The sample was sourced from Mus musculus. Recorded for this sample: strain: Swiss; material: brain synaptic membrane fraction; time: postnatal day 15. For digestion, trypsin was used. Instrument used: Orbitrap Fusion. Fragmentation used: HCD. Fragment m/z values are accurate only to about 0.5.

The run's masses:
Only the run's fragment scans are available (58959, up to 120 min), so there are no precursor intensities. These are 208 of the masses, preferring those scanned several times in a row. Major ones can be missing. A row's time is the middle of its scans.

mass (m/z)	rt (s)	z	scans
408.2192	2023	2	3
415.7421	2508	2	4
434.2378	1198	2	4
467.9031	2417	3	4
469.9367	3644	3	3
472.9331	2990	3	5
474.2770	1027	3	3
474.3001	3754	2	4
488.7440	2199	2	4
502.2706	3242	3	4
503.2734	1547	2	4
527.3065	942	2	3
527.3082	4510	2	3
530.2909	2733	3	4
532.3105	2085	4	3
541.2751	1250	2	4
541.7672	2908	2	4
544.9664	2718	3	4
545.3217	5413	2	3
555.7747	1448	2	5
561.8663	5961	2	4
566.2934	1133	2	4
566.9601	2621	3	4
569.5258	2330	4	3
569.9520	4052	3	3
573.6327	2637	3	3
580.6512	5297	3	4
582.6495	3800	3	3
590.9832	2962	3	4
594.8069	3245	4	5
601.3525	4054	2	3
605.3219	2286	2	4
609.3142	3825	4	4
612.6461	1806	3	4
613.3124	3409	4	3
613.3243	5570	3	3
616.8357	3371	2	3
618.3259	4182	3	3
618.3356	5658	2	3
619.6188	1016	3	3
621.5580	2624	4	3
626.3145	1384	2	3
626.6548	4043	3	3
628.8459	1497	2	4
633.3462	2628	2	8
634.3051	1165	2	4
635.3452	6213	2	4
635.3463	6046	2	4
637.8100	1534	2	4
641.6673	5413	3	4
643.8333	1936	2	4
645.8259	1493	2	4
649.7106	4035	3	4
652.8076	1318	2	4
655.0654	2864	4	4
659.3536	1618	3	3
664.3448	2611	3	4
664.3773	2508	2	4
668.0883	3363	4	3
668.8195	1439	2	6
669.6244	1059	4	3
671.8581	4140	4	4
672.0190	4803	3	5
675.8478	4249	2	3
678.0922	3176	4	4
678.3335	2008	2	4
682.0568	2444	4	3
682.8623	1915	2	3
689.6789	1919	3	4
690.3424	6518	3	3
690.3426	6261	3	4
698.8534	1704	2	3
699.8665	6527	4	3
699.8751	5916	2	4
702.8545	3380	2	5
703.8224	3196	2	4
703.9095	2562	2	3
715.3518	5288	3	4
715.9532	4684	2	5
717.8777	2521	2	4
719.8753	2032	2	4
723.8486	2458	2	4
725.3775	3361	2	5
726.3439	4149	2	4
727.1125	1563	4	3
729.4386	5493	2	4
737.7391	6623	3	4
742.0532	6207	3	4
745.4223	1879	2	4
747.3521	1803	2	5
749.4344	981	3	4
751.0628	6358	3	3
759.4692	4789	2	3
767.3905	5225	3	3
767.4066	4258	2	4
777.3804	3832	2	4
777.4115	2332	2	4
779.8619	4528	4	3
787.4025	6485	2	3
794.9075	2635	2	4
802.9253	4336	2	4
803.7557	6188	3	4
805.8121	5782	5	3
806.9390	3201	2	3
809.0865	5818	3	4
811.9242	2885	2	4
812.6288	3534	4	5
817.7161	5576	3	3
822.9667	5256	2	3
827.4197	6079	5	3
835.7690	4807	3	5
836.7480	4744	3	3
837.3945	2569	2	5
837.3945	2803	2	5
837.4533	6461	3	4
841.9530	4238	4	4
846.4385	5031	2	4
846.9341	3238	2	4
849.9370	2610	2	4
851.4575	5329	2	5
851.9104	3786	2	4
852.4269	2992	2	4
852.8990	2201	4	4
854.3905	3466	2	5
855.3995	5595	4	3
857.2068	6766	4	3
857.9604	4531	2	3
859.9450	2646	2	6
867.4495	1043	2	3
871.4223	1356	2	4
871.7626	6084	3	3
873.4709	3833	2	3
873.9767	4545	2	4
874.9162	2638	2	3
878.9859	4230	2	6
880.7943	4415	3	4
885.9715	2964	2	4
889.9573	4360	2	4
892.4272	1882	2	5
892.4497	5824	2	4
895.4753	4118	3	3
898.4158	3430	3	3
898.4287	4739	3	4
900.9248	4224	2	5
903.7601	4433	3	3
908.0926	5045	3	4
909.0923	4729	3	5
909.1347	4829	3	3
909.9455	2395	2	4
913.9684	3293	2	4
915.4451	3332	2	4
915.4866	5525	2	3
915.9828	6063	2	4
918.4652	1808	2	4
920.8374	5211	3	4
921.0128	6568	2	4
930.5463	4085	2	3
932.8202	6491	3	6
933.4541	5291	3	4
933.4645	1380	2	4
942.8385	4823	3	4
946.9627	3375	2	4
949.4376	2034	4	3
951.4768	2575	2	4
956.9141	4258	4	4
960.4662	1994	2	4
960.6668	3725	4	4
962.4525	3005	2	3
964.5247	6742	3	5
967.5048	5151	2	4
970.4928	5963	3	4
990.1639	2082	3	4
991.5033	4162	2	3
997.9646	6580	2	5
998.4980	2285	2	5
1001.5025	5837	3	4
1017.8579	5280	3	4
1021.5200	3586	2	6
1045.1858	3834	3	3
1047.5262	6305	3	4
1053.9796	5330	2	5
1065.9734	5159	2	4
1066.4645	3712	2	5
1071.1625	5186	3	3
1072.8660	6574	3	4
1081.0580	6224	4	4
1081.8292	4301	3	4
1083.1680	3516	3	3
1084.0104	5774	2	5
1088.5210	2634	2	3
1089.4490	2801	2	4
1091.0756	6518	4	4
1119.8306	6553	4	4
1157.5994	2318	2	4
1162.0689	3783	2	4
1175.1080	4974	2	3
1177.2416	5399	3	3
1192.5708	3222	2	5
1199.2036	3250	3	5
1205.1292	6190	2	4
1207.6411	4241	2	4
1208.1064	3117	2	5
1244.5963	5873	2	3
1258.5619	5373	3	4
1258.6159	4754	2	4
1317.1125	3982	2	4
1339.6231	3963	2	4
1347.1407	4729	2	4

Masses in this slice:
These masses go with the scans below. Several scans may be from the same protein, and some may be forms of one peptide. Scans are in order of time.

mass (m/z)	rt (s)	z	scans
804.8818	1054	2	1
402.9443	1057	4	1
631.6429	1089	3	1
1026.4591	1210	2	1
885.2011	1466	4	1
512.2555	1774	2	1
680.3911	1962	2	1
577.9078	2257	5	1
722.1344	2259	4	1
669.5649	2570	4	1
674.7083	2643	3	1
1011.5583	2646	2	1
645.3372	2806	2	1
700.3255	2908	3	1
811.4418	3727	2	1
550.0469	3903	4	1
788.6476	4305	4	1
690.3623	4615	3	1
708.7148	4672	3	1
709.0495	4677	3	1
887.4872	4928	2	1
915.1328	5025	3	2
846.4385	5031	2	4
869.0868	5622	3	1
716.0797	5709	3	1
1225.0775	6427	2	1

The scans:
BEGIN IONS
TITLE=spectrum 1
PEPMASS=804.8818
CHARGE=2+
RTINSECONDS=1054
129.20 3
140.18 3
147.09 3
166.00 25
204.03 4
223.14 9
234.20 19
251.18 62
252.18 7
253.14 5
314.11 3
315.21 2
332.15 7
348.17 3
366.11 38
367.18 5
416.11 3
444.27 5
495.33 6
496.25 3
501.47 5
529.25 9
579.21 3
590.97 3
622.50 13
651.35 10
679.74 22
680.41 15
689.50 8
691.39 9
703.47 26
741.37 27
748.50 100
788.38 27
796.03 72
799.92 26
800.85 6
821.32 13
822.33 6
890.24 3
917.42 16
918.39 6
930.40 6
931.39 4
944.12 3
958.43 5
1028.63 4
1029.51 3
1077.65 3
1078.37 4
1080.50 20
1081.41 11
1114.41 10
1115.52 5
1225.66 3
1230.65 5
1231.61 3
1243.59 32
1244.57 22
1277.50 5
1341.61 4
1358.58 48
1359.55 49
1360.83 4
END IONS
Likeliest peptide: IHDYYEHRYQGK (prob. 0.99)
Source protein: Potassium/sodium hyperpolarization-activated cyclic nucleotide-gated channel 4 (Hcn4, O70507) (or a close relative)
Peaks accounted for: 147.09: y1, 204.03: y2, 223.14: a2, 251.18: b2, 314.11: y3-H2O, 332.15: y3, 348.17: b3-H2O, 366.11: b3, 367.18: b3 isotope, 495.33: y4, 529.25: b4, 622.50: y9²⁺, 651.35: y5, 679.74: y10²⁺, 703.47: b10²⁺, 748.50: y11²⁺, 788.38: y6, 796.03: p-H2O²⁺, 821.32: b6, 822.33: b6 isotope, 917.42: y7, 918.39: y7 isotope, 930.40: a7, 958.43: b7, 1080.50: y8, 1081.41: y8 isotope, 1114.41: b8, 1115.52: b8 isotope, 1225.66: y9-H2O, 1243.59: y9, 1244.57: y9 isotope, 1277.50: b9, 1341.61: y10-NH3, 1358.58: y10, 1359.55: y10 isotope

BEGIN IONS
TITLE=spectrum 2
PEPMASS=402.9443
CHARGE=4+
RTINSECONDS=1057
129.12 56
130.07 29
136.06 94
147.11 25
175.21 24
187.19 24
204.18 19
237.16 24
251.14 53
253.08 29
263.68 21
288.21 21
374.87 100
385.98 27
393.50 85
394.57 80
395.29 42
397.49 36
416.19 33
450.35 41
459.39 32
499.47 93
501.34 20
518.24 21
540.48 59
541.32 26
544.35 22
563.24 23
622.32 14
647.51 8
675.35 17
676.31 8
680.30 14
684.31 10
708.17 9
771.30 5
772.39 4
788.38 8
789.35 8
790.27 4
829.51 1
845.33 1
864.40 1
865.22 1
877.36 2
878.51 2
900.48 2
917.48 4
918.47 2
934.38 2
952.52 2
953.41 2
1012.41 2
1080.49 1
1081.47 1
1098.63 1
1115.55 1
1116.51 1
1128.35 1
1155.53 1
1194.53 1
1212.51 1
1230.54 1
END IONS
The same neutral mass as scan 1, at another charge and at about the same time. The peaks in common include that scan's b2, y1, y2, y6, y7, y8 and y9²⁺.
Likeliest peptide: IHDYYEHRYQGK (prob. 0.99)
Source protein: Potassium/sodium hyperpolarization-activated cyclic nucleotide-gated channel 4 (Hcn4, O70507) (or a close relative)
Peaks accounted for: 129.12: y1-H2O, 136.06: Y immonium, 147.11: y1, 187.19: y2-NH3, 204.18: y2, 251.14: b2, 263.68: y6³⁺, 450.35: y7-H2O²⁺, 459.39: y7²⁺, 499.47: y11³⁺, 501.34: a4, 540.48: y8²⁺, 622.32: y9²⁺, 680.30: y10²⁺, 771.30: y6-NH3, 788.38: y6, 900.48: y7-NH3, 917.48: y7, 918.47: y7 isotope, 1080.49: y8, 1081.47: y8 isotope

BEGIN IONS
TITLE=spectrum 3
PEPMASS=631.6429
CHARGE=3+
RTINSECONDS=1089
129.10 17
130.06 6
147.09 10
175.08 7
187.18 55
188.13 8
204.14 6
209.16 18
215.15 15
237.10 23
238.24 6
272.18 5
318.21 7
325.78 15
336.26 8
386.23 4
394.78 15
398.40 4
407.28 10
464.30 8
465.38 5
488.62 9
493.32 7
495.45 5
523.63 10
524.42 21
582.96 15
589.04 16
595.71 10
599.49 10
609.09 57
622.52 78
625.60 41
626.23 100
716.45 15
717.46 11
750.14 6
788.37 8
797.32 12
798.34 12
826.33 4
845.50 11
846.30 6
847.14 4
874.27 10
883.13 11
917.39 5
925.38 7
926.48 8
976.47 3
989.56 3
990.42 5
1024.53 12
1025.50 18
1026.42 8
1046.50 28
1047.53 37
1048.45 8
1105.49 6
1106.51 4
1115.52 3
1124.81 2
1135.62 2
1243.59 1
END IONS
Compared with scan 1, this peptide measures about 284.16 Da heavier. Shared peaks include scan 1's y1, y2, y4, y6, y7, y9 and y9²⁺. Shifted by that mass, divided by the ion's charge: that scan's b6 to 1105.49 (b8 here), b10²⁺ to 845.50 (b12²⁺ here).
Likeliest peptide: QRIHDYYEHRYQGK (prob. 0.98)
Source protein: Potassium/sodium hyperpolarization-activated cyclic nucleotide-gated channel 4 (Hcn4, O70507)
Peaks accounted for: 129.10: y1-H2O, 147.09: y1, 187.18: y2-NH3, 204.14: y2, 325.78: b5²⁺, 394.78: y6²⁺, 398.40: b3, 407.28: b6²⁺, 488.62: b7²⁺, 495.45: y4, 582.96: b13³⁺ or y13-H2O³⁺, 589.04: y13³⁺, 622.52: y9²⁺, 625.60: p-H2O³⁺, 788.37: y6, 845.50: b12²⁺, 874.27: b13²⁺ or y13-H2O²⁺, 883.13: y13²⁺, 917.39: y7, 976.47: b7, 1105.49: b8, 1106.51: b8 isotope, 1243.59: y9

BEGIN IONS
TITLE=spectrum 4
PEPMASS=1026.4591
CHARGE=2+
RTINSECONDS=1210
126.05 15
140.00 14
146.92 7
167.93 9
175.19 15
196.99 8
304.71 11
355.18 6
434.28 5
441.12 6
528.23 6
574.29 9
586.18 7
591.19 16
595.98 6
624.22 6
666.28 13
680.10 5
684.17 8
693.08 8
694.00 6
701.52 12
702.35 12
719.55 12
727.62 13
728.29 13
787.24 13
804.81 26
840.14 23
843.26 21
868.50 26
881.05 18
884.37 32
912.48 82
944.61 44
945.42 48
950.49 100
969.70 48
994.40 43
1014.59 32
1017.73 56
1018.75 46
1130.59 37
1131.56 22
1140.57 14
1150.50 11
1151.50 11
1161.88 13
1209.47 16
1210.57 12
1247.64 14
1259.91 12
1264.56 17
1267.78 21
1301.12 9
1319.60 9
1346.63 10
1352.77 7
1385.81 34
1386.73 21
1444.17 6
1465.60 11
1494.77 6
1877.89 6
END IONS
Likeliest peptide: GGGSGGAGGGSSLGHLHDSAEER (prob. 0.99)
Source protein: Potassium/sodium hyperpolarization-activated cyclic nucleotide-gated channel 4 (Hcn4, O70507)
Peaks accounted for: 175.19: y1, 355.18: b6-H2O, 574.29: y5-NH3, 591.19: y5, 684.17: b11-H2O, 702.35: b11, 719.55: y13²⁺, 804.81: y16²⁺, 843.26: y7, 884.37: b13-H2O, 969.70: y21²⁺, 1017.73: p-H2O²⁺, 1150.50: y10, 1209.47: b16, 1210.57: b16 isotope, 1346.63: b17, 1494.77: y14, 1877.89: b22

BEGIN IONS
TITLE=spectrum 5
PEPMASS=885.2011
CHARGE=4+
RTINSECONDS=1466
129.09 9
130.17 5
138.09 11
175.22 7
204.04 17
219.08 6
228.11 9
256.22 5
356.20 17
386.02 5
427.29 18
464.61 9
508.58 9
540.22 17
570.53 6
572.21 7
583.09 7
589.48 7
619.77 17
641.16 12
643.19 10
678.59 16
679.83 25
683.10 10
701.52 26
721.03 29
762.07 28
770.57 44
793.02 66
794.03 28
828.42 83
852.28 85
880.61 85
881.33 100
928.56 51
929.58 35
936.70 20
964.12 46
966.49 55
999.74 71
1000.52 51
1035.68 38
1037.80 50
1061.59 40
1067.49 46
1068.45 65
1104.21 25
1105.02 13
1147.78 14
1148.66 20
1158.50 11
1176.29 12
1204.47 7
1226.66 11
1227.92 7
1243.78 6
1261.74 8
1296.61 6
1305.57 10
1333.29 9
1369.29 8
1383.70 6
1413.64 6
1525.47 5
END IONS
Likeliest peptide: INQALTSKENSGPGAAAAAESKPAAGESKPTGGQQGR at M+1 (prob. 0.98)
Source protein: RNA polymerase II-associated protein 3 (Rpap3, Q9D706)
Peaks accounted for: 175.22: y1, 228.11: b2, 356.20: b3, 427.29: b4, 464.61: y9²⁺, 508.58: y10²⁺, 540.22: b5, 641.16: b6, 643.19: y20³⁺, 721.03: y15²⁺, 770.57: b16²⁺, 828.42: y17²⁺ or a8, 880.61: p-H2O⁴⁺, 928.56: y9 or y19²⁺, 964.12: y20²⁺, 966.49: y31³⁺, 999.74: y21²⁺, 1037.80: y33³⁺, 1061.59: y34³⁺ or y23-H2O²⁺, 1104.21: y35³⁺, 1147.78: y25²⁺, 1176.29: y26²⁺, 1226.66: b12-NH3, 1243.78: b12, 1261.74: b27²⁺, 1305.57: b28²⁺, 1369.29: b29²⁺, 1525.47: b33²⁺

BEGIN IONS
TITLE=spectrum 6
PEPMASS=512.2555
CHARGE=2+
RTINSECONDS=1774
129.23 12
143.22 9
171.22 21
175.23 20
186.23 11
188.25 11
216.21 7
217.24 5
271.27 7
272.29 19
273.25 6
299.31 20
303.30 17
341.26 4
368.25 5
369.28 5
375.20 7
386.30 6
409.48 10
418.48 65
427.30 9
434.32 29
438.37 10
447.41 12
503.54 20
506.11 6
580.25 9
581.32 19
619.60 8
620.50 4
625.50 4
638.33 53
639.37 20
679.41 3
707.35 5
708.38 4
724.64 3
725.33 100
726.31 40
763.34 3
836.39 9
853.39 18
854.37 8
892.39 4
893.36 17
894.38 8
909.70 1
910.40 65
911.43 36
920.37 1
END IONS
Likeliest peptide: LGQSGFMQR (prob. 0.99)
Source protein: Potassium/sodium hyperpolarization-activated cyclic nucleotide-gated channel 4 (Hcn4, O70507)
Peaks accounted for: 143.22: a2, 171.22: b2, 175.23: y1, 271.27: a3, 299.31: b3, 303.30: y2, 368.25: b4-H2O, 369.28: b4-NH3, 386.30: b4, 418.48: y7-H2O²⁺, 427.30: y7²⁺, 434.32: y3, 503.54: p-H2O²⁺, 581.32: y4, 638.33: y5, 639.37: y5 isotope, 707.35: y6-H2O, 725.33: y6, 726.31: y6 isotope, 836.39: y7-NH3, 853.39: y7, 854.37: y7 isotope, 892.39: y8-H2O, 893.36: y8-NH3, 894.38: y8-NH3 isotope, 910.40: y8, 911.43: y8 isotope

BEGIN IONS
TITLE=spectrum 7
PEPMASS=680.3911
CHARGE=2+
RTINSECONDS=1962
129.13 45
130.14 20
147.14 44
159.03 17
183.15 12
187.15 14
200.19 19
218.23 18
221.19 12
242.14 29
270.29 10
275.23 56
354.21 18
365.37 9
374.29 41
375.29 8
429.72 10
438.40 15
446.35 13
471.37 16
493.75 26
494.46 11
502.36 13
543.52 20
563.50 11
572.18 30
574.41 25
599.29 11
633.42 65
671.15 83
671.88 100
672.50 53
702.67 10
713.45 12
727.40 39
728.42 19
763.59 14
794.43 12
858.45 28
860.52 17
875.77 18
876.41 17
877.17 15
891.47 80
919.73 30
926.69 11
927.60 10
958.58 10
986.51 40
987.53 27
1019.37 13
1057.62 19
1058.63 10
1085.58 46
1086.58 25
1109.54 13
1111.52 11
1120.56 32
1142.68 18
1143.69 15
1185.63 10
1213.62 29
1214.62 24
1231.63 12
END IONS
Likeliest peptide: RLYSLPQQVGAK (prob. 0.99)
Source protein: Potassium/sodium hyperpolarization-activated cyclic nucleotide-gated channel 4 (Hcn4, O70507)
Peaks accounted for: 129.13: a1, 147.14: y1, 200.19: y2-H2O, 218.23: y2, 242.14: a2, 270.29: b2, 275.23: y3, 374.29: y4, 375.29: y4 isotope, 429.72: b7²⁺, 493.75: b8²⁺, 502.36: y5 or b4-H2O, 633.42: b5, 671.15: p-H2O²⁺, 713.45: b6-NH3, 727.40: y7, 728.42: y7 isotope, 858.45: b7, 958.58: a8, 986.51: b8, 987.53: b8 isotope, 1057.62: a9, 1085.58: b9, 1086.58: b9 isotope, 1142.68: b10, 1143.69: b10 isotope, 1185.63: y11-H2O or a11, 1213.62: b11, 1214.62: b11 isotope

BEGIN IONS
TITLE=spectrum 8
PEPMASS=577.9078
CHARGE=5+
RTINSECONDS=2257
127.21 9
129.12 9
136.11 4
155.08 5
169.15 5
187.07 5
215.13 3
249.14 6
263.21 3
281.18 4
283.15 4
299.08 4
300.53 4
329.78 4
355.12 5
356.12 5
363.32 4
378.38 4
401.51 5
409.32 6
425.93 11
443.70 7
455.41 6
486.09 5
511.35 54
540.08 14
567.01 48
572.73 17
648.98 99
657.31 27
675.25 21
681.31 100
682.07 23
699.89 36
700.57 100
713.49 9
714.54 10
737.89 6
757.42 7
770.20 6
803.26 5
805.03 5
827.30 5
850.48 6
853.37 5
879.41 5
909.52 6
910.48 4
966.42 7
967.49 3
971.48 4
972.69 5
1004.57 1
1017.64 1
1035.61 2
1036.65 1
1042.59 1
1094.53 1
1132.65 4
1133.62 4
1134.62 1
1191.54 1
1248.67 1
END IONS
Likeliest peptide: AGGGSGSSGGLGPPGRPYGAIPGQHVTLPRK (prob. 0.90)
Source protein: Potassium/sodium hyperpolarization-activated cyclic nucleotide-gated channel 4 (Hcn4, O70507)
Peaks accounted for: 129.12: b2, 136.11: Y immonium, 425.93: y7²⁺, 567.01: y10²⁺, 648.98: y18³⁺, 657.31: b10-H2O, 675.25: b10 or b17²⁺, 681.31: y19³⁺, 713.49: y6, 827.30: b12-H2O, 850.48: y7, 972.69: y18²⁺, 1035.61: y9, 1036.65: y9 isotope, 1132.65: y10

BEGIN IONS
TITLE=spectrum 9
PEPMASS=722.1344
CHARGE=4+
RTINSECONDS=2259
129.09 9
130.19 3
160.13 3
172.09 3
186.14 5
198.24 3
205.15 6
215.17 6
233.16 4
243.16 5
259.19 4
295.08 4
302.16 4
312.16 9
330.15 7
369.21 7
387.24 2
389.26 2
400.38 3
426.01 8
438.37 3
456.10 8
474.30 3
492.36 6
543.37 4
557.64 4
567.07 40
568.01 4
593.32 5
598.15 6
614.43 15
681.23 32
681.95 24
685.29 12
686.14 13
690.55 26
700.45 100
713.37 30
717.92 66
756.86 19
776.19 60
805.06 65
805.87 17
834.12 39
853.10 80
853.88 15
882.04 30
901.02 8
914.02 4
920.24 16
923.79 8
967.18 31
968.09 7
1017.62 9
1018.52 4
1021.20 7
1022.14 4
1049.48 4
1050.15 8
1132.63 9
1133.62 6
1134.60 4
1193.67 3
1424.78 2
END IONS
Same neutral mass as scan 8, in a different charge state and at about the same time. Shared peaks include scan 8's b2, y6, y7²⁺, y10, y10²⁺ and y19³⁺.
Likeliest peptide: AGGGSGSSGGLGPPGRPYGAIPGQHVTLPRK (prob. 0.99)
Source protein: Potassium/sodium hyperpolarization-activated cyclic nucleotide-gated channel 4 (Hcn4, O70507)
Peaks accounted for: 129.09: b2, 186.14: b3, 215.17: a4, 243.16: b4, 302.16: a5, 312.16: b5-H2O, 330.15: b5, 369.21: b6-H2O, 387.24: b6, 400.38: y3, 426.01: y7²⁺, 456.10: b7-H2O, 474.30: b7, 543.37: b8-H2O, 567.07: y10²⁺, 614.43: y5, 681.23: y19³⁺, 700.45: y20³⁺, 713.37: y6, 717.92: p-H2O⁴⁺, 756.86: b18²⁺ or y22³⁺, 776.19: y23³⁺ or b19-H2O²⁺, 805.06: y24³⁺, 834.12: y25³⁺, 853.10: y26³⁺, 882.04: y27³⁺, 901.02: y28³⁺, 920.24: y29³⁺, 923.79: y17²⁺, 1017.62: y9-H2O, 1021.20: y19²⁺, 1049.48: y20²⁺, 1132.63: y10, 1133.62: y10 isotope

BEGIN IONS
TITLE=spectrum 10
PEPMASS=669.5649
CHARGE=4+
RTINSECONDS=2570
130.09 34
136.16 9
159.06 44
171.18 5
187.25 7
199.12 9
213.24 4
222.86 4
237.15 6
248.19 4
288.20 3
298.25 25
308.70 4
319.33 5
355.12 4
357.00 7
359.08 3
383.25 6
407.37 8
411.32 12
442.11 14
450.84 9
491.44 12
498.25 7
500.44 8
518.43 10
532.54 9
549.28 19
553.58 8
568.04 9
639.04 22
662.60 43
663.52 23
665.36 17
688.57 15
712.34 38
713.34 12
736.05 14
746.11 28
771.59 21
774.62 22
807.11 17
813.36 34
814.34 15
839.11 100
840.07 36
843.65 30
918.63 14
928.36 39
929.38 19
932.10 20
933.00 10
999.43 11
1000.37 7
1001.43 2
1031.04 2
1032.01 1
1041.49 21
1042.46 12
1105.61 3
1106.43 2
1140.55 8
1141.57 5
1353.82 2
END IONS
Likeliest peptide: EVSPDPSTTGAASPASSSAGGSVARGEDK (prob. 0.85) / something unlisted (prob. 0.15)
Source protein: Endothelial transcription factor GATA-2 (Gata2, O09100)
Peaks accounted for: 130.09: y1-NH3, 288.20: a3, 298.25: b3-H2O, 407.37: b8²⁺, 665.36: p-H2O⁴⁺, 712.34: b7, 713.34: b7 isotope, 774.62: y7, 813.36: b8, 814.34: b8 isotope, 918.63: y9, 932.10: y21²⁺, 1105.61: b25-H2O²⁺

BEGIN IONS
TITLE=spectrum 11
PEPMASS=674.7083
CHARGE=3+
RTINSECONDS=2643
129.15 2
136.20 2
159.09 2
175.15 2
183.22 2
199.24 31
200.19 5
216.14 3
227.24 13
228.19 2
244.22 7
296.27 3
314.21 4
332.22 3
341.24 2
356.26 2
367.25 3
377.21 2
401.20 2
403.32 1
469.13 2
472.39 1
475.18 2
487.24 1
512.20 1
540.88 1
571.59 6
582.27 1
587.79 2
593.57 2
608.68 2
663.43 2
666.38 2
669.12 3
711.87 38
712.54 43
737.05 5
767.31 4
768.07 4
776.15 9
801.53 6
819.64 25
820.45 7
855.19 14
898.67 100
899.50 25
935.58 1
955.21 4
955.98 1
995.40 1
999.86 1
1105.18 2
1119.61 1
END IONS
Likeliest peptide: LISASQPALPQDGAQTLRR (prob. 0.99)
Source protein: Potassium/sodium hyperpolarization-activated cyclic nucleotide-gated channel 4 (Hcn4, O70507)
Peaks accounted for: 199.24: a2, 227.24: b2, 296.27: b3-H2O, 367.25: b4-H2O, 401.20: y7²⁺, 475.18: y13³⁺, 571.59: y10²⁺, 663.43: y12²⁺, 666.38: b14-H2O²⁺, 711.87: y13²⁺, 776.15: y14²⁺, 801.53: y7, 819.64: y15²⁺, 855.19: y16²⁺, 898.67: y17²⁺, 955.21: y18²⁺

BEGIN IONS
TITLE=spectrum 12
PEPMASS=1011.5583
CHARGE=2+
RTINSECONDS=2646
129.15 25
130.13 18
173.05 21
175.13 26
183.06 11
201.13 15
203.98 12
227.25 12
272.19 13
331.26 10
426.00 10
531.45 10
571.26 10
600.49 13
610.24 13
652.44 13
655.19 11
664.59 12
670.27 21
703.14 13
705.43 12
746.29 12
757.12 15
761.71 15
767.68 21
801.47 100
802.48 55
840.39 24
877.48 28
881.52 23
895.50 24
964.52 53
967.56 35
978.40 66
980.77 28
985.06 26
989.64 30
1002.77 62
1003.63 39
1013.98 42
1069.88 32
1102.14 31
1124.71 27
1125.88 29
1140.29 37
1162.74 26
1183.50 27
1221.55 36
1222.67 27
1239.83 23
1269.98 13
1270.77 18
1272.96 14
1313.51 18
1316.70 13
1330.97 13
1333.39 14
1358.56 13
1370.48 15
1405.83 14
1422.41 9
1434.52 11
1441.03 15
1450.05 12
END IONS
The same neutral mass as scan 11, at another charge and at about the same time. Shared peaks include that scan's b2, y7 and y10²⁺.
Likeliest peptide: LISASQPALPQDGAQTLRR (prob. 0.90)
Source protein: Potassium/sodium hyperpolarization-activated cyclic nucleotide-gated channel 4 (Hcn4, O70507)
Peaks accounted for: 175.13: y1, 227.25: b2, 331.26: y2, 571.26: y10²⁺, 600.49: b6, 801.47: y7, 802.48: y7 isotope, 881.52: b9, 978.40: b10, 1002.77: p-H2O²⁺, 1221.55: b12, 1222.67: b12 isotope

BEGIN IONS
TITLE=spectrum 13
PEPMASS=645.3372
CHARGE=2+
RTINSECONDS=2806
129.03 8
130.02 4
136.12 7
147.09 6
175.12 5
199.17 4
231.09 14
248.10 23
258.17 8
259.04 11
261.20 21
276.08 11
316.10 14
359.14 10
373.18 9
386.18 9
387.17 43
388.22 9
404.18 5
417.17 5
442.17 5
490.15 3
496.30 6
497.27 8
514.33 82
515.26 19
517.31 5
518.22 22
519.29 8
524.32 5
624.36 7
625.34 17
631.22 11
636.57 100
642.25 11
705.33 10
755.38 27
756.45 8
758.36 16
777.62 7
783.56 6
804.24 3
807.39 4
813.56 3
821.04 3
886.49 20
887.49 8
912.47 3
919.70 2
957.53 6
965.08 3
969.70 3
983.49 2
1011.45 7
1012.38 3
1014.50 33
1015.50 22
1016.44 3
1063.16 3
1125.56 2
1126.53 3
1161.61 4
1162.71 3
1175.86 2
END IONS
Likeliest peptide: QFGAMLQPGVNK (prob. 0.99)
Source protein: Potassium/sodium hyperpolarization-activated cyclic nucleotide-gated channel 4 (Hcn4, O70507)
Peaks accounted for: 129.03: y1-H2O, 147.09: y1, 248.10: a2, 258.17: b2-H2O, 259.04: b2-NH3, 261.20: y2, 276.08: b2, 316.10: b3-NH3, 386.18: b4-H2O, 387.17: b4-NH3, 388.22: b4-NH3 isotope, 404.18: b4, 417.17: y4, 496.30: y5-H2O, 497.27: y5-NH3, 514.33: y5, 515.26: y5 isotope, 517.31: b5-H2O, 518.22: b5-NH3, 519.29: b5-NH3 isotope, 624.36: y6-H2O, 625.34: y6-NH3, 631.22: b6-NH3, 636.57: p-H2O²⁺, 642.25: y6, 755.38: y7, 756.45: y7 isotope, 758.36: b7-H2O, 886.49: y8, 887.49: y8 isotope, 912.47: b9-H2O, 957.53: y9, 1011.45: b10-H2O, 1014.50: y10, 1015.50: y10 isotope, 1125.56: b11-H2O, 1126.53: b11-NH3, 1161.61: y11, 1162.71: y11 isotope

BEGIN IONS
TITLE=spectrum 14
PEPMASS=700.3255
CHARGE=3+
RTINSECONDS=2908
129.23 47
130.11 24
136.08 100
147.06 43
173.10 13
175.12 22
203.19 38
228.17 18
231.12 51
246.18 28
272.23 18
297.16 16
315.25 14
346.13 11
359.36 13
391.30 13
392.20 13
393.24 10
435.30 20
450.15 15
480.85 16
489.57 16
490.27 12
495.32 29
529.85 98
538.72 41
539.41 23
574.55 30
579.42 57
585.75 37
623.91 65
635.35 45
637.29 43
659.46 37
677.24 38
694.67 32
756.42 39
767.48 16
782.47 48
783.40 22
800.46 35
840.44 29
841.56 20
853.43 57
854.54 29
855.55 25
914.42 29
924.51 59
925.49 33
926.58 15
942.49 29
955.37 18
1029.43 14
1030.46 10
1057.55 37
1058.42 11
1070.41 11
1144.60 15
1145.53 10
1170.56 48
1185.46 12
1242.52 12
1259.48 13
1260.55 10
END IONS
Likeliest peptide: RAS[Phospho]PHSSGESVAAFSLYPR (prob. 0.70) / RASPHS[Phospho]SGESVAAFSLYPR (prob. 0.15) / RASPHSS[Phospho]GESVAAFSLYPR (prob. 0.10)
Source protein: Potassium/sodium hyperpolarization-activated cyclic nucleotide-gated channel 4 (Hcn4, O70507)
Peaks accounted for under the best match: 129.23: a1, 136.08: Y immonium, 175.12: y1, 228.17: b2, 272.23: y2, 297.16: b3-H3PO4, 315.25: b5²⁺, 435.30: y3, 495.32: b9²⁺, 529.85: b10-H2O²⁺, 538.72: b10²⁺, 579.42: b11-H2O²⁺, 623.91: b12²⁺, 635.35: y5, 659.46: b13²⁺, 694.67: p-H2O³⁺, 767.48: b15-H2O²⁺, 782.47: y6, 783.40: y6 isotope, 853.43: y7, 854.54: y7 isotope, 914.42: b17²⁺ or b18-H3PO4²⁺, 924.51: y8, 925.49: y8 isotope

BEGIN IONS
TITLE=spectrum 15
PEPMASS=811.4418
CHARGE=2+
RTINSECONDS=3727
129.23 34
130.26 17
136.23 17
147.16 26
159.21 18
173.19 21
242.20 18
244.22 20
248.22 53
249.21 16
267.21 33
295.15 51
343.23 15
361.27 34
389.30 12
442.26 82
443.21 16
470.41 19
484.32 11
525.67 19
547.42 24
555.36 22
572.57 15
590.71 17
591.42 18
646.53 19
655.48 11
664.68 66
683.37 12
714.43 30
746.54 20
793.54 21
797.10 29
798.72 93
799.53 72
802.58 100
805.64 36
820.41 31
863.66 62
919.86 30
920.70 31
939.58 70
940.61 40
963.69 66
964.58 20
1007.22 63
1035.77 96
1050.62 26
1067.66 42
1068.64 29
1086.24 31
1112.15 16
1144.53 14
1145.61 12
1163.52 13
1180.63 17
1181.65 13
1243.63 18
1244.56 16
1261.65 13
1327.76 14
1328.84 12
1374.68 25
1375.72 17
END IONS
Likeliest peptide: MYFIQHGVVSVLTK (prob. 0.99)
Source protein: Potassium/sodium hyperpolarization-activated cyclic nucleotide-gated channel 4 (Hcn4, O70507) (or a close relative)
Peaks accounted for: 129.23: y1-H2O, 136.23: Y immonium, 147.16: y1, 248.22: y2, 267.21: a2, 295.15: b2, 343.23: y3-H2O, 361.27: y3, 442.26: b3, 443.21: b3 isotope, 470.41: y9²⁺, 547.42: y5, 555.36: b4, 646.53: y6, 655.48: y12-H2O²⁺ or a5, 664.68: y12²⁺, 683.37: b5, 820.41: b6, 939.58: y9, 940.61: y9 isotope, 1050.62: y10-NH3, 1067.66: y10, 1068.64: y10 isotope, 1144.53: b10-H2O, 1180.63: y11, 1181.65: y11 isotope, 1243.63: b11-H2O, 1244.56: b11-H2O isotope, 1261.65: b11, 1327.76: y12, 1328.84: y12 isotope, 1374.68: b12, 1375.72: b12 isotope

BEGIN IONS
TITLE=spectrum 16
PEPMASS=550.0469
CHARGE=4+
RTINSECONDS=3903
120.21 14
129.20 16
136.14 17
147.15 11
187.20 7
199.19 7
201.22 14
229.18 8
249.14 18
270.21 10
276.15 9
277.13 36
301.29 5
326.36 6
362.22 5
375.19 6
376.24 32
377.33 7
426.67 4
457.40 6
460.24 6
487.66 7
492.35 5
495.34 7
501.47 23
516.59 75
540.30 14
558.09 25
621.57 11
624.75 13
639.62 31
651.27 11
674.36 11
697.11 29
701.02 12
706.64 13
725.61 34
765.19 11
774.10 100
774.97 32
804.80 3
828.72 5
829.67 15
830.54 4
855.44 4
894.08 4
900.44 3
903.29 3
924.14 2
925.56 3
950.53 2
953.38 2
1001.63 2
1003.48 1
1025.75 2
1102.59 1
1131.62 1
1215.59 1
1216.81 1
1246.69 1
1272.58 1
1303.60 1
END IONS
Likeliest peptide: FEVFQPGDYIIREGTIGKK (prob. 0.99)
Source protein: Potassium/sodium hyperpolarization-activated cyclic nucleotide-gated channel 4 (Hcn4, O70507) (or a close relative)
Peaks accounted for: 120.21: F immonium, 129.20: y1-H2O, 136.14: Y immonium, 147.15: y1, 249.14: a2, 277.13: b2, 376.24: b3, 377.33: b3 isotope, 426.67: y11³⁺, 492.35: y9-H2O²⁺, 495.34: a4, 501.47: y9²⁺, 516.59: y14³⁺, 558.09: y10²⁺, 639.62: y11²⁺, 651.27: b5, 697.11: y12²⁺, 725.61: y13²⁺, 765.19: y14-H2O²⁺, 774.10: y14²⁺, 1001.63: y9, 1025.75: y18²⁺

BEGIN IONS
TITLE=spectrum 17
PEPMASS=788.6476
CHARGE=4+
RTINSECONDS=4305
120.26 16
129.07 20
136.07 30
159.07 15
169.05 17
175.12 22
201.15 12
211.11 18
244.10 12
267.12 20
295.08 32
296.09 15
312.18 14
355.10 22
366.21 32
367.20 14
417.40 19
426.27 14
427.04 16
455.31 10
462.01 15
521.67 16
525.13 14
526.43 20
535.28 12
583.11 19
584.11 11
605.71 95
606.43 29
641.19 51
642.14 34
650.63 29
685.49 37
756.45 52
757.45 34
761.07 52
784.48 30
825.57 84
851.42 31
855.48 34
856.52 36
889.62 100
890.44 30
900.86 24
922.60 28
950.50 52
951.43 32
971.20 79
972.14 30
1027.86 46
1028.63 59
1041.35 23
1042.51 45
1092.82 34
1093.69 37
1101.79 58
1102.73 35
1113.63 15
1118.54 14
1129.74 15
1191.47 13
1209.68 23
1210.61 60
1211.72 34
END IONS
Likeliest peptide: VQHDLNSGVFNYQENEIIQQIVRHDR (prob. 0.90)
Source protein: Potassium/sodium hyperpolarization-activated cyclic nucleotide-gated channel 4 (Hcn4, O70507)
Peaks accounted for: 120.26: F immonium, 136.07: Y immonium, 175.12: y1, 211.11: b2-NH3, 426.27: b8²⁺, 427.04: y3, 526.43: y8²⁺, 583.11: y4 or y9²⁺, 606.43: b11²⁺, 761.07: y12²⁺, 784.48: p-H2O⁴⁺, 825.57: y13²⁺, 851.42: b8, 889.62: y14²⁺, 950.50: b9, 951.43: b9 isotope, 971.20: y15²⁺, 1027.86: y16²⁺, 1101.79: y17²⁺

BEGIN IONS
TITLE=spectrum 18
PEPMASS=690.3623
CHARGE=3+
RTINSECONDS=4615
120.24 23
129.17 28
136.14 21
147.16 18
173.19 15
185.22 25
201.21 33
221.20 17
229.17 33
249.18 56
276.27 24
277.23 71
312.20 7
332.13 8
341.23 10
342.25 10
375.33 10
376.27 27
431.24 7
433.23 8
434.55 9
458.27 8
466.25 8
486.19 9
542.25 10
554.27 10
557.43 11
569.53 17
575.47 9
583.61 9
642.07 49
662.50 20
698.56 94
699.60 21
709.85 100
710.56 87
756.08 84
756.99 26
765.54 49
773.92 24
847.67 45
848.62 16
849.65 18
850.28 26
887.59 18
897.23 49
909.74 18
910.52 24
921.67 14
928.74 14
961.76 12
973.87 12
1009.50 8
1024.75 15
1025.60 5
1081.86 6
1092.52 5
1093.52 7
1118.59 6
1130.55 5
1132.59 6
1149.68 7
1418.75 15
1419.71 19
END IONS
Compared with scan 16, the neutral mass is about 128.09 Da lighter. The peaks in common include that scan's b2, b3 and y1. Shifted by that mass, divided by the ion's charge: that scan's y11²⁺ to 575.47 (y10²⁺ here), y14²⁺ to 709.85 (y13²⁺ here), y18²⁺ to 961.76 (y17²⁺ here).
Likeliest peptide: FEVFQPGDYIIREGTIGK (prob. 0.90)
Source protein: Potassium/sodium hyperpolarization-activated cyclic nucleotide-gated channel 4 (Hcn4, O70507) (or a close relative)
Peaks accounted for: 129.17: y1-H2O, 136.14: Y immonium, 147.16: y1, 249.18: a2, 277.23: b2, 376.27: b3, 458.27: y5-NH3, 542.25: b9²⁺, 575.47: y10²⁺, 709.85: y13²⁺, 773.92: y14²⁺, 847.67: y15²⁺, 897.23: y16²⁺, 961.76: y17²⁺, 1132.59: y10-NH3, 1149.68: y10, 1418.75: y13

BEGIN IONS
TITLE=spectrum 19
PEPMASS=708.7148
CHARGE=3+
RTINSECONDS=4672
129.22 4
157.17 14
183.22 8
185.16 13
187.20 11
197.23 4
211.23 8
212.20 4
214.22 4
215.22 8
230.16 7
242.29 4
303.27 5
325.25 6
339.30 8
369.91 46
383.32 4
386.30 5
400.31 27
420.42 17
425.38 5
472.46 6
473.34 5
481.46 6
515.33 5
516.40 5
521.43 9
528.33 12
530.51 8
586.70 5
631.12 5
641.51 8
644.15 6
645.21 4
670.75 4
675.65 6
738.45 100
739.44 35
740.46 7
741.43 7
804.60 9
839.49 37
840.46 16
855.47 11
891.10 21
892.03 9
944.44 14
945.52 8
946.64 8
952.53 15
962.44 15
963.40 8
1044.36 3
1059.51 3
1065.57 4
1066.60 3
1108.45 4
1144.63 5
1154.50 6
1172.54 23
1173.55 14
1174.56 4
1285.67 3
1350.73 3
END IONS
Likeliest peptide: ALGGSLSSSDSPLLTPLQPGAR (prob. 0.99)
Source protein: Potassium/sodium hyperpolarization-activated cyclic nucleotide-gated channel 4 (Hcn4, O70507)
Peaks accounted for: 157.17: a2 or y1-H2O, 185.16: b2, 214.22: a3, 242.29: b3, 303.27: y3, 369.91: y7²⁺, 383.32: y4-NH3, 386.30: b5, 400.31: y4, 420.42: y8²⁺, 521.43: b12-H2O²⁺, 528.33: y5, 530.51: b12²⁺, 641.51: y6, 738.45: y7, 739.44: y7 isotope, 804.60: y16-H2O²⁺, 839.49: y8, 840.46: y8 isotope, 944.44: b11-H2O, 945.52: b11-H2O isotope, 952.53: y9, 962.44: b11, 963.40: b11 isotope, 1059.51: b12, 1065.57: y10, 1066.60: y10 isotope, 1172.54: b13, 1173.55: b13 isotope, 1285.67: b14

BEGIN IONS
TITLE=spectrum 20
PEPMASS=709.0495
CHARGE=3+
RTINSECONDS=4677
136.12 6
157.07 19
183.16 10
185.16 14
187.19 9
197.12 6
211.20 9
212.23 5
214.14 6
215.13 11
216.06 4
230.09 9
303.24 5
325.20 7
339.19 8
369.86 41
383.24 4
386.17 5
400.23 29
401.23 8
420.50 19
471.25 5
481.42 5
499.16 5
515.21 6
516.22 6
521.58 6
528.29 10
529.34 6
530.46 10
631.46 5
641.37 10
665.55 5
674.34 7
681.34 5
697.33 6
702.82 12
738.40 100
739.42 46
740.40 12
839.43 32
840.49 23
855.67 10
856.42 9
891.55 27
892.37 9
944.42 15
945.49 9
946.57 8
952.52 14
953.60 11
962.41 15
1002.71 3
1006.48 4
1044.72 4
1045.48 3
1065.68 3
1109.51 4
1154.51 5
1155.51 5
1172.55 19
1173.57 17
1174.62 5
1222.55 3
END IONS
Likeliest peptide: ALGGSLSSSDSPLLTPLQPGAR at M+1 (prob. 0.99)
Source protein: Potassium/sodium hyperpolarization-activated cyclic nucleotide-gated channel 4 (Hcn4, O70507)
Peaks accounted for: 157.07: a2 or y1-H2O, 185.16: b2, 214.14: a3, 303.24: y3, 369.86: y7²⁺, 383.24: y4-NH3, 386.17: b5, 400.23: y4, 401.23: y4 isotope, 420.50: y8²⁺, 471.25: a6, 499.16: b6, 528.29: y5, 530.46: b12²⁺, 641.37: y6, 702.82: p-H2O³⁺, 738.40: y7, 739.42: y7 isotope, 839.43: y8, 944.42: b11-H2O, 945.49: b11-H2O isotope, 952.52: y9, 953.60: y9 isotope, 962.41: b11, 1065.68: y10, 1154.51: b13-H2O, 1172.55: b13, 1173.57: b13 isotope

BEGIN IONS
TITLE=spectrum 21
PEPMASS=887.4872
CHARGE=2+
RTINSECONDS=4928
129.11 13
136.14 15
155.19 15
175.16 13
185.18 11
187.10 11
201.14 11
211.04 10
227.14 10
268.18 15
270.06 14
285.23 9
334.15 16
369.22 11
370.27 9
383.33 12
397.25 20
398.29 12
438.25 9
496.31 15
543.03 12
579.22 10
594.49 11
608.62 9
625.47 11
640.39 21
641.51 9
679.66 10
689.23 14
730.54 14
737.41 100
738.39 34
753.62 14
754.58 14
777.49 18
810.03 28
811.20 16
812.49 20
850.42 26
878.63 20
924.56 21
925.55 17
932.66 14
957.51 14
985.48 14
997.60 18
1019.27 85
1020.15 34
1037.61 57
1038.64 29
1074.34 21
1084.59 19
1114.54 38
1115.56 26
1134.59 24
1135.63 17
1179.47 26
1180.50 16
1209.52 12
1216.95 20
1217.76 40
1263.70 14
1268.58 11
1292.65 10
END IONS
Likeliest peptide: GGLGLLEHFLPPPPSSR (prob. 0.99)
Source protein: Potassium/sodium hyperpolarization-activated cyclic nucleotide-gated channel 4 (Hcn4, O70507)
Peaks accounted for: 175.16: y1, 285.23: b4, 398.29: b5, 640.39: y6 or b7, 737.41: y7, 738.39: y7 isotope, 777.49: b8, 850.42: y8, 878.63: p-H2O²⁺, 924.56: b9, 997.60: y9, 1037.61: b10, 1038.64: b10 isotope, 1134.59: y10, 1135.63: y10 isotope, 1263.70: y11

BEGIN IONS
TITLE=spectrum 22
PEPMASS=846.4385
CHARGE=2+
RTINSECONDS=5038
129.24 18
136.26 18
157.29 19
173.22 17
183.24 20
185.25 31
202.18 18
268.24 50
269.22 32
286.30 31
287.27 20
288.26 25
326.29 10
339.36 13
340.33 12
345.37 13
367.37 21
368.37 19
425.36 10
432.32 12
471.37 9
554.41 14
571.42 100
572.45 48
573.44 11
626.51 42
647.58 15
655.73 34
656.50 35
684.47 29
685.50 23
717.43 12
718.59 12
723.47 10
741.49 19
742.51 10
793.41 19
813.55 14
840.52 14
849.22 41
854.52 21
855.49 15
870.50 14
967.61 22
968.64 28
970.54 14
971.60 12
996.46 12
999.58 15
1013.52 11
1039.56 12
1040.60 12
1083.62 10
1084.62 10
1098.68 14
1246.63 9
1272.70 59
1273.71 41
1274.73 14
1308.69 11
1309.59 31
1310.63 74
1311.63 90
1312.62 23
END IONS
Likeliest peptide: unidentified

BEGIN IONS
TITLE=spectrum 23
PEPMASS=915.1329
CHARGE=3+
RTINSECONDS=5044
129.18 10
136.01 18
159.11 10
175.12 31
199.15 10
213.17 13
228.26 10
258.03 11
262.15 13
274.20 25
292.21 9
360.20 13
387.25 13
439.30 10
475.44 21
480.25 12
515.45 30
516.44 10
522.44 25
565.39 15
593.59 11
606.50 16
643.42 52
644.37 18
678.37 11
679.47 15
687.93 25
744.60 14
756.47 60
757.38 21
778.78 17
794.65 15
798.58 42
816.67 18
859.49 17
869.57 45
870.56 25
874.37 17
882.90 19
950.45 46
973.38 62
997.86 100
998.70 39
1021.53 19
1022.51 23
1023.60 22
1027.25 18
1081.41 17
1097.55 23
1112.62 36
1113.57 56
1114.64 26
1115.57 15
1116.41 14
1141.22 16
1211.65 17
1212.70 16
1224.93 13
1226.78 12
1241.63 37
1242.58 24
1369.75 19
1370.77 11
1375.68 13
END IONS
Compared with scan 17, the neutral mass is about 408.18 Da lighter. Recurring here: that scan's b9, b11²⁺ and y1.
Likeliest peptide: VQHDLNSGVFNYQENEIIQQIVR (prob. 0.99)
Source protein: Potassium/sodium hyperpolarization-activated cyclic nucleotide-gated channel 4 (Hcn4, O70507)
Peaks accounted for: 136.01: Y immonium, 175.12: y1, 228.26: b2, 274.20: y2, 387.25: y3, 480.25: b4, 515.45: y4, 516.44: y4 isotope, 606.50: b11²⁺, 643.42: y5, 644.37: y5 isotope, 687.93: b12²⁺, 756.47: y6, 757.38: y6 isotope, 816.67: b14²⁺, 869.57: y7, 870.56: y7 isotope, 950.45: b9, 1097.55: b10, 1112.62: y9, 1211.65: b11, 1212.70: b11 isotope, 1226.78: b21-H2O²⁺, 1241.63: y10, 1242.58: y10 isotope, 1369.75: y11, 1370.77: y11 isotope

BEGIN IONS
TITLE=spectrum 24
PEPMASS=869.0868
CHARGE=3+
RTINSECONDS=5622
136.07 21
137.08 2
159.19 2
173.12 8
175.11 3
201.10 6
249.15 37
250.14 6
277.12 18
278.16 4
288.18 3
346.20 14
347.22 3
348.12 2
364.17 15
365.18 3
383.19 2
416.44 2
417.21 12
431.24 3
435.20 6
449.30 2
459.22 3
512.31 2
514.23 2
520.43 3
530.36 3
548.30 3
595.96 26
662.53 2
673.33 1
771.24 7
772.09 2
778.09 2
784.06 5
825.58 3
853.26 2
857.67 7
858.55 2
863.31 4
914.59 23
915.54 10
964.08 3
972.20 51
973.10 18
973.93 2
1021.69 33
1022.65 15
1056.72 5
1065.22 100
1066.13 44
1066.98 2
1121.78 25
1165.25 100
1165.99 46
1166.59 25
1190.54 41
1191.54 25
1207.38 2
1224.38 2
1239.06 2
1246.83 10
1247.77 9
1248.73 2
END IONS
Likeliest peptide: LYSLSVDNFNEVLEEYPMMRR (prob. 0.99)
Source protein: Potassium/sodium hyperpolarization-activated cyclic nucleotide-gated channel 4 (Hcn4, O70507) (or a close relative)
Peaks accounted for: 136.07: Y immonium, 175.11: y1, 249.15: a2, 277.12: b2, 346.20: b3-H2O, 364.17: b3, 365.18: b3 isotope, 449.30: a4, 459.22: b4-H2O, 662.53: y10²⁺, 784.06: y12²⁺, 853.26: y6, 857.67: y13²⁺, 863.31: p-H2O³⁺, 914.59: y14²⁺, 972.20: y15²⁺, 1021.69: y16²⁺, 1065.22: y17²⁺, 1121.78: y18²⁺, 1165.25: y19²⁺, 1246.83: y20²⁺

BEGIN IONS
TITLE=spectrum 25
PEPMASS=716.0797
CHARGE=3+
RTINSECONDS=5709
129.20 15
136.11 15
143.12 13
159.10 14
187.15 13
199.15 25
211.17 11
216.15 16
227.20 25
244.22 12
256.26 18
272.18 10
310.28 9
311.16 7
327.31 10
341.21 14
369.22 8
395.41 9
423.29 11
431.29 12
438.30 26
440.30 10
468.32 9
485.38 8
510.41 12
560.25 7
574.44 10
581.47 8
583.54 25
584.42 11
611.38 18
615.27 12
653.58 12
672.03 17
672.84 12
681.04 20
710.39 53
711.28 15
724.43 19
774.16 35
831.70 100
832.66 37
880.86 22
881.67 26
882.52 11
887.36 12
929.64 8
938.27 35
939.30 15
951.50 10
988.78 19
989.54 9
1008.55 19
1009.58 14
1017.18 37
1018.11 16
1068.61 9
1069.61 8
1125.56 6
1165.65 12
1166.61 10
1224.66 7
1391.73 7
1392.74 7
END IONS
Likeliest peptide: LGTNVDSVLQAVIERIPPPK (prob. 0.99)
Source protein: Translation factor Guf1, mitochondrial (Guf1, Q8C3X4)
Peaks accounted for: 143.12: a2, 227.20: y2-NH3, 244.22: y2, 272.18: b3, 341.21: y3, 369.22: b4-NH3, 438.30: y4, 468.32: b5-NH3, 485.38: b5, 560.25: y10²⁺, 672.03: y12-H2O²⁺, 681.04: y12²⁺, 710.39: p-H2O³⁺, 774.16: y14²⁺, 831.70: y15²⁺, 880.86: y16²⁺, 938.27: y17²⁺, 988.78: y18²⁺, 1017.18: y19²⁺

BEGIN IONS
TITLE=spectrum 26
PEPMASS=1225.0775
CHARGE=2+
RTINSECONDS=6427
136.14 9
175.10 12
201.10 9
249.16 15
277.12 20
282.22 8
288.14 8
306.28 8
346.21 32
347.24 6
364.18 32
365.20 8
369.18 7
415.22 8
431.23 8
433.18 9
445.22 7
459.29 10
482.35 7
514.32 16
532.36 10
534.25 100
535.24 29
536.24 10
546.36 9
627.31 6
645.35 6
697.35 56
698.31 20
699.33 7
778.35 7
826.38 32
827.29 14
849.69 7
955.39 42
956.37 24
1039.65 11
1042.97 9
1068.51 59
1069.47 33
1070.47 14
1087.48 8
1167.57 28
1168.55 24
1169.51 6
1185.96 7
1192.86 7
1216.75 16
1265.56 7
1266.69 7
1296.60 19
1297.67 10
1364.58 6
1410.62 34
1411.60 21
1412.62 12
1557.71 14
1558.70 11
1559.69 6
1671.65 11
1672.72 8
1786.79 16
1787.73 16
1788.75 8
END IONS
Against scan 24, the neutral mass is about 156.10 Da lighter. Shared peaks include scan 24's b2, b3 and y1. Moved by the same mass, divided by the ion's charge: that scan's y6 to 697.35 (y5 here), y19²⁺ to 1087.48 (y18²⁺ here).
Likeliest peptide: LYSLSVDNFNEVLEEYPMMR (prob. 0.99)
Source protein: Potassium/sodium hyperpolarization-activated cyclic nucleotide-gated channel 4 (Hcn4, O70507) (or a close relative)
Peaks accounted for: 136.14: Y immonium, 175.10: y1, 249.16: a2, 277.12: b2, 288.14: y2-H2O, 306.28: y2, 346.21: b3-H2O, 364.18: b3, 365.20: b3 isotope, 459.29: b4-H2O, 534.25: y4, 535.24: y4 isotope, 546.36: b5-H2O, 645.35: b6-H2O, 697.35: y5, 698.31: y5 isotope, 778.35: b7, 826.38: y6, 827.29: y6 isotope, 955.39: y7, 956.37: y7 isotope, 1039.65: b9, 1068.51: y8, 1069.47: y8 isotope, 1087.48: y18²⁺, 1167.57: y9, 1265.56: b11-NH3, 1266.69: b11-NH3 isotope, 1296.60: y10, 1297.67: y10 isotope, 1364.58: b12-NH3, 1410.62: y11, 1411.60: y11 isotope, 1557.71: y12, 1558.70: y12 isotope, 1671.65: y13, 1672.72: y13 isotope, 1786.79: y14, 1787.73: y14 isotope

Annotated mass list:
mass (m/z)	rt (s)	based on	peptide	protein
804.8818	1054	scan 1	IHDYYEHRYQGK	Hcn4 (or a close relative)
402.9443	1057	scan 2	IHDYYEHRYQGK	Hcn4 (or a close relative)
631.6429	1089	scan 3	QRIHDYYEHRYQGK	Hcn4
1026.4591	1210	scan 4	GGGSGGAGGGSSLGHLHDSAEER	Hcn4
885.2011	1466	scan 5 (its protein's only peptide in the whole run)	INQALTSKENSGPGAAAAAESKPAAGESKPTGGQQGR at M+1	Rpap3 (rests on one peptide)
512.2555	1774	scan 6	LGQSGFMQR	Hcn4
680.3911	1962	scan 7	RLYSLPQQVGAK	Hcn4
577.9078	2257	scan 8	AGGGSGSSGGLGPPGRPYGAIPGQHVTLPRK	Hcn4
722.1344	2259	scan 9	AGGGSGSSGGLGPPGRPYGAIPGQHVTLPRK	Hcn4
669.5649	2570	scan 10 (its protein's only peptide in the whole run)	EVSPDPSTTGAASPASSSAGGSVARGEDK	Gata2 (rests on one peptide)
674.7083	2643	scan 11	LISASQPALPQDGAQTLRR	Hcn4
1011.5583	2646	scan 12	LISASQPALPQDGAQTLRR	Hcn4
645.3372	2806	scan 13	QFGAMLQPGVNK	Hcn4
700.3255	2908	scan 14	RAS[Phospho]PHSSGESVAAFSLYPR (site uncertain)	Hcn4
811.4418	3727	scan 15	MYFIQHGVVSVLTK	Hcn4 (or a close relative)
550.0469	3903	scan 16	FEVFQPGDYIIREGTIGKK	Hcn4 (or a close relative)
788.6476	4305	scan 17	VQHDLNSGVFNYQENEIIQQIVRHDR	Hcn4
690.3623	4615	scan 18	FEVFQPGDYIIREGTIGK	Hcn4 (or a close relative)
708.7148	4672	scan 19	ALGGSLSSSDSPLLTPLQPGAR	Hcn4
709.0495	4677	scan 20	ALGGSLSSSDSPLLTPLQPGAR at M+1	Hcn4
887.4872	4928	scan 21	GGLGLLEHFLPPPPSSR	Hcn4
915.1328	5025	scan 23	VQHDLNSGVFNYQENEIIQQIVR	Hcn4
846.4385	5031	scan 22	no label	-
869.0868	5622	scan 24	LYSLSVDNFNEVLEEYPMMRR	Hcn4 (or a close relative)
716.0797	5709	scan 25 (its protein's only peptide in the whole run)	LGTNVDSVLQAVIERIPPPK	Guf1 (rests on one peptide)
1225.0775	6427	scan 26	LYSLSVDNFNEVLEEYPMMR	Hcn4 (or a close relative)

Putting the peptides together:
- Scans 1, 2, 3, 4, 6, 7, 8, 9, 11, 12, 13, 14, 15, 16, 17, 18, 19, 20, 21, 23, 24 and 26: 18 peptides of Potassium/sodium hyperpolarization-activated cyclic nucleotide-gated channel 4 (Hcn4, O70507). These scans cover residues 11-22, 107-129, 208-228, 549-562, 613-645, 681-701, 725-750, 914-935, 951-967 and 1085-1152 of its 1201 residues. 6 of the peptides could also come from a close relative.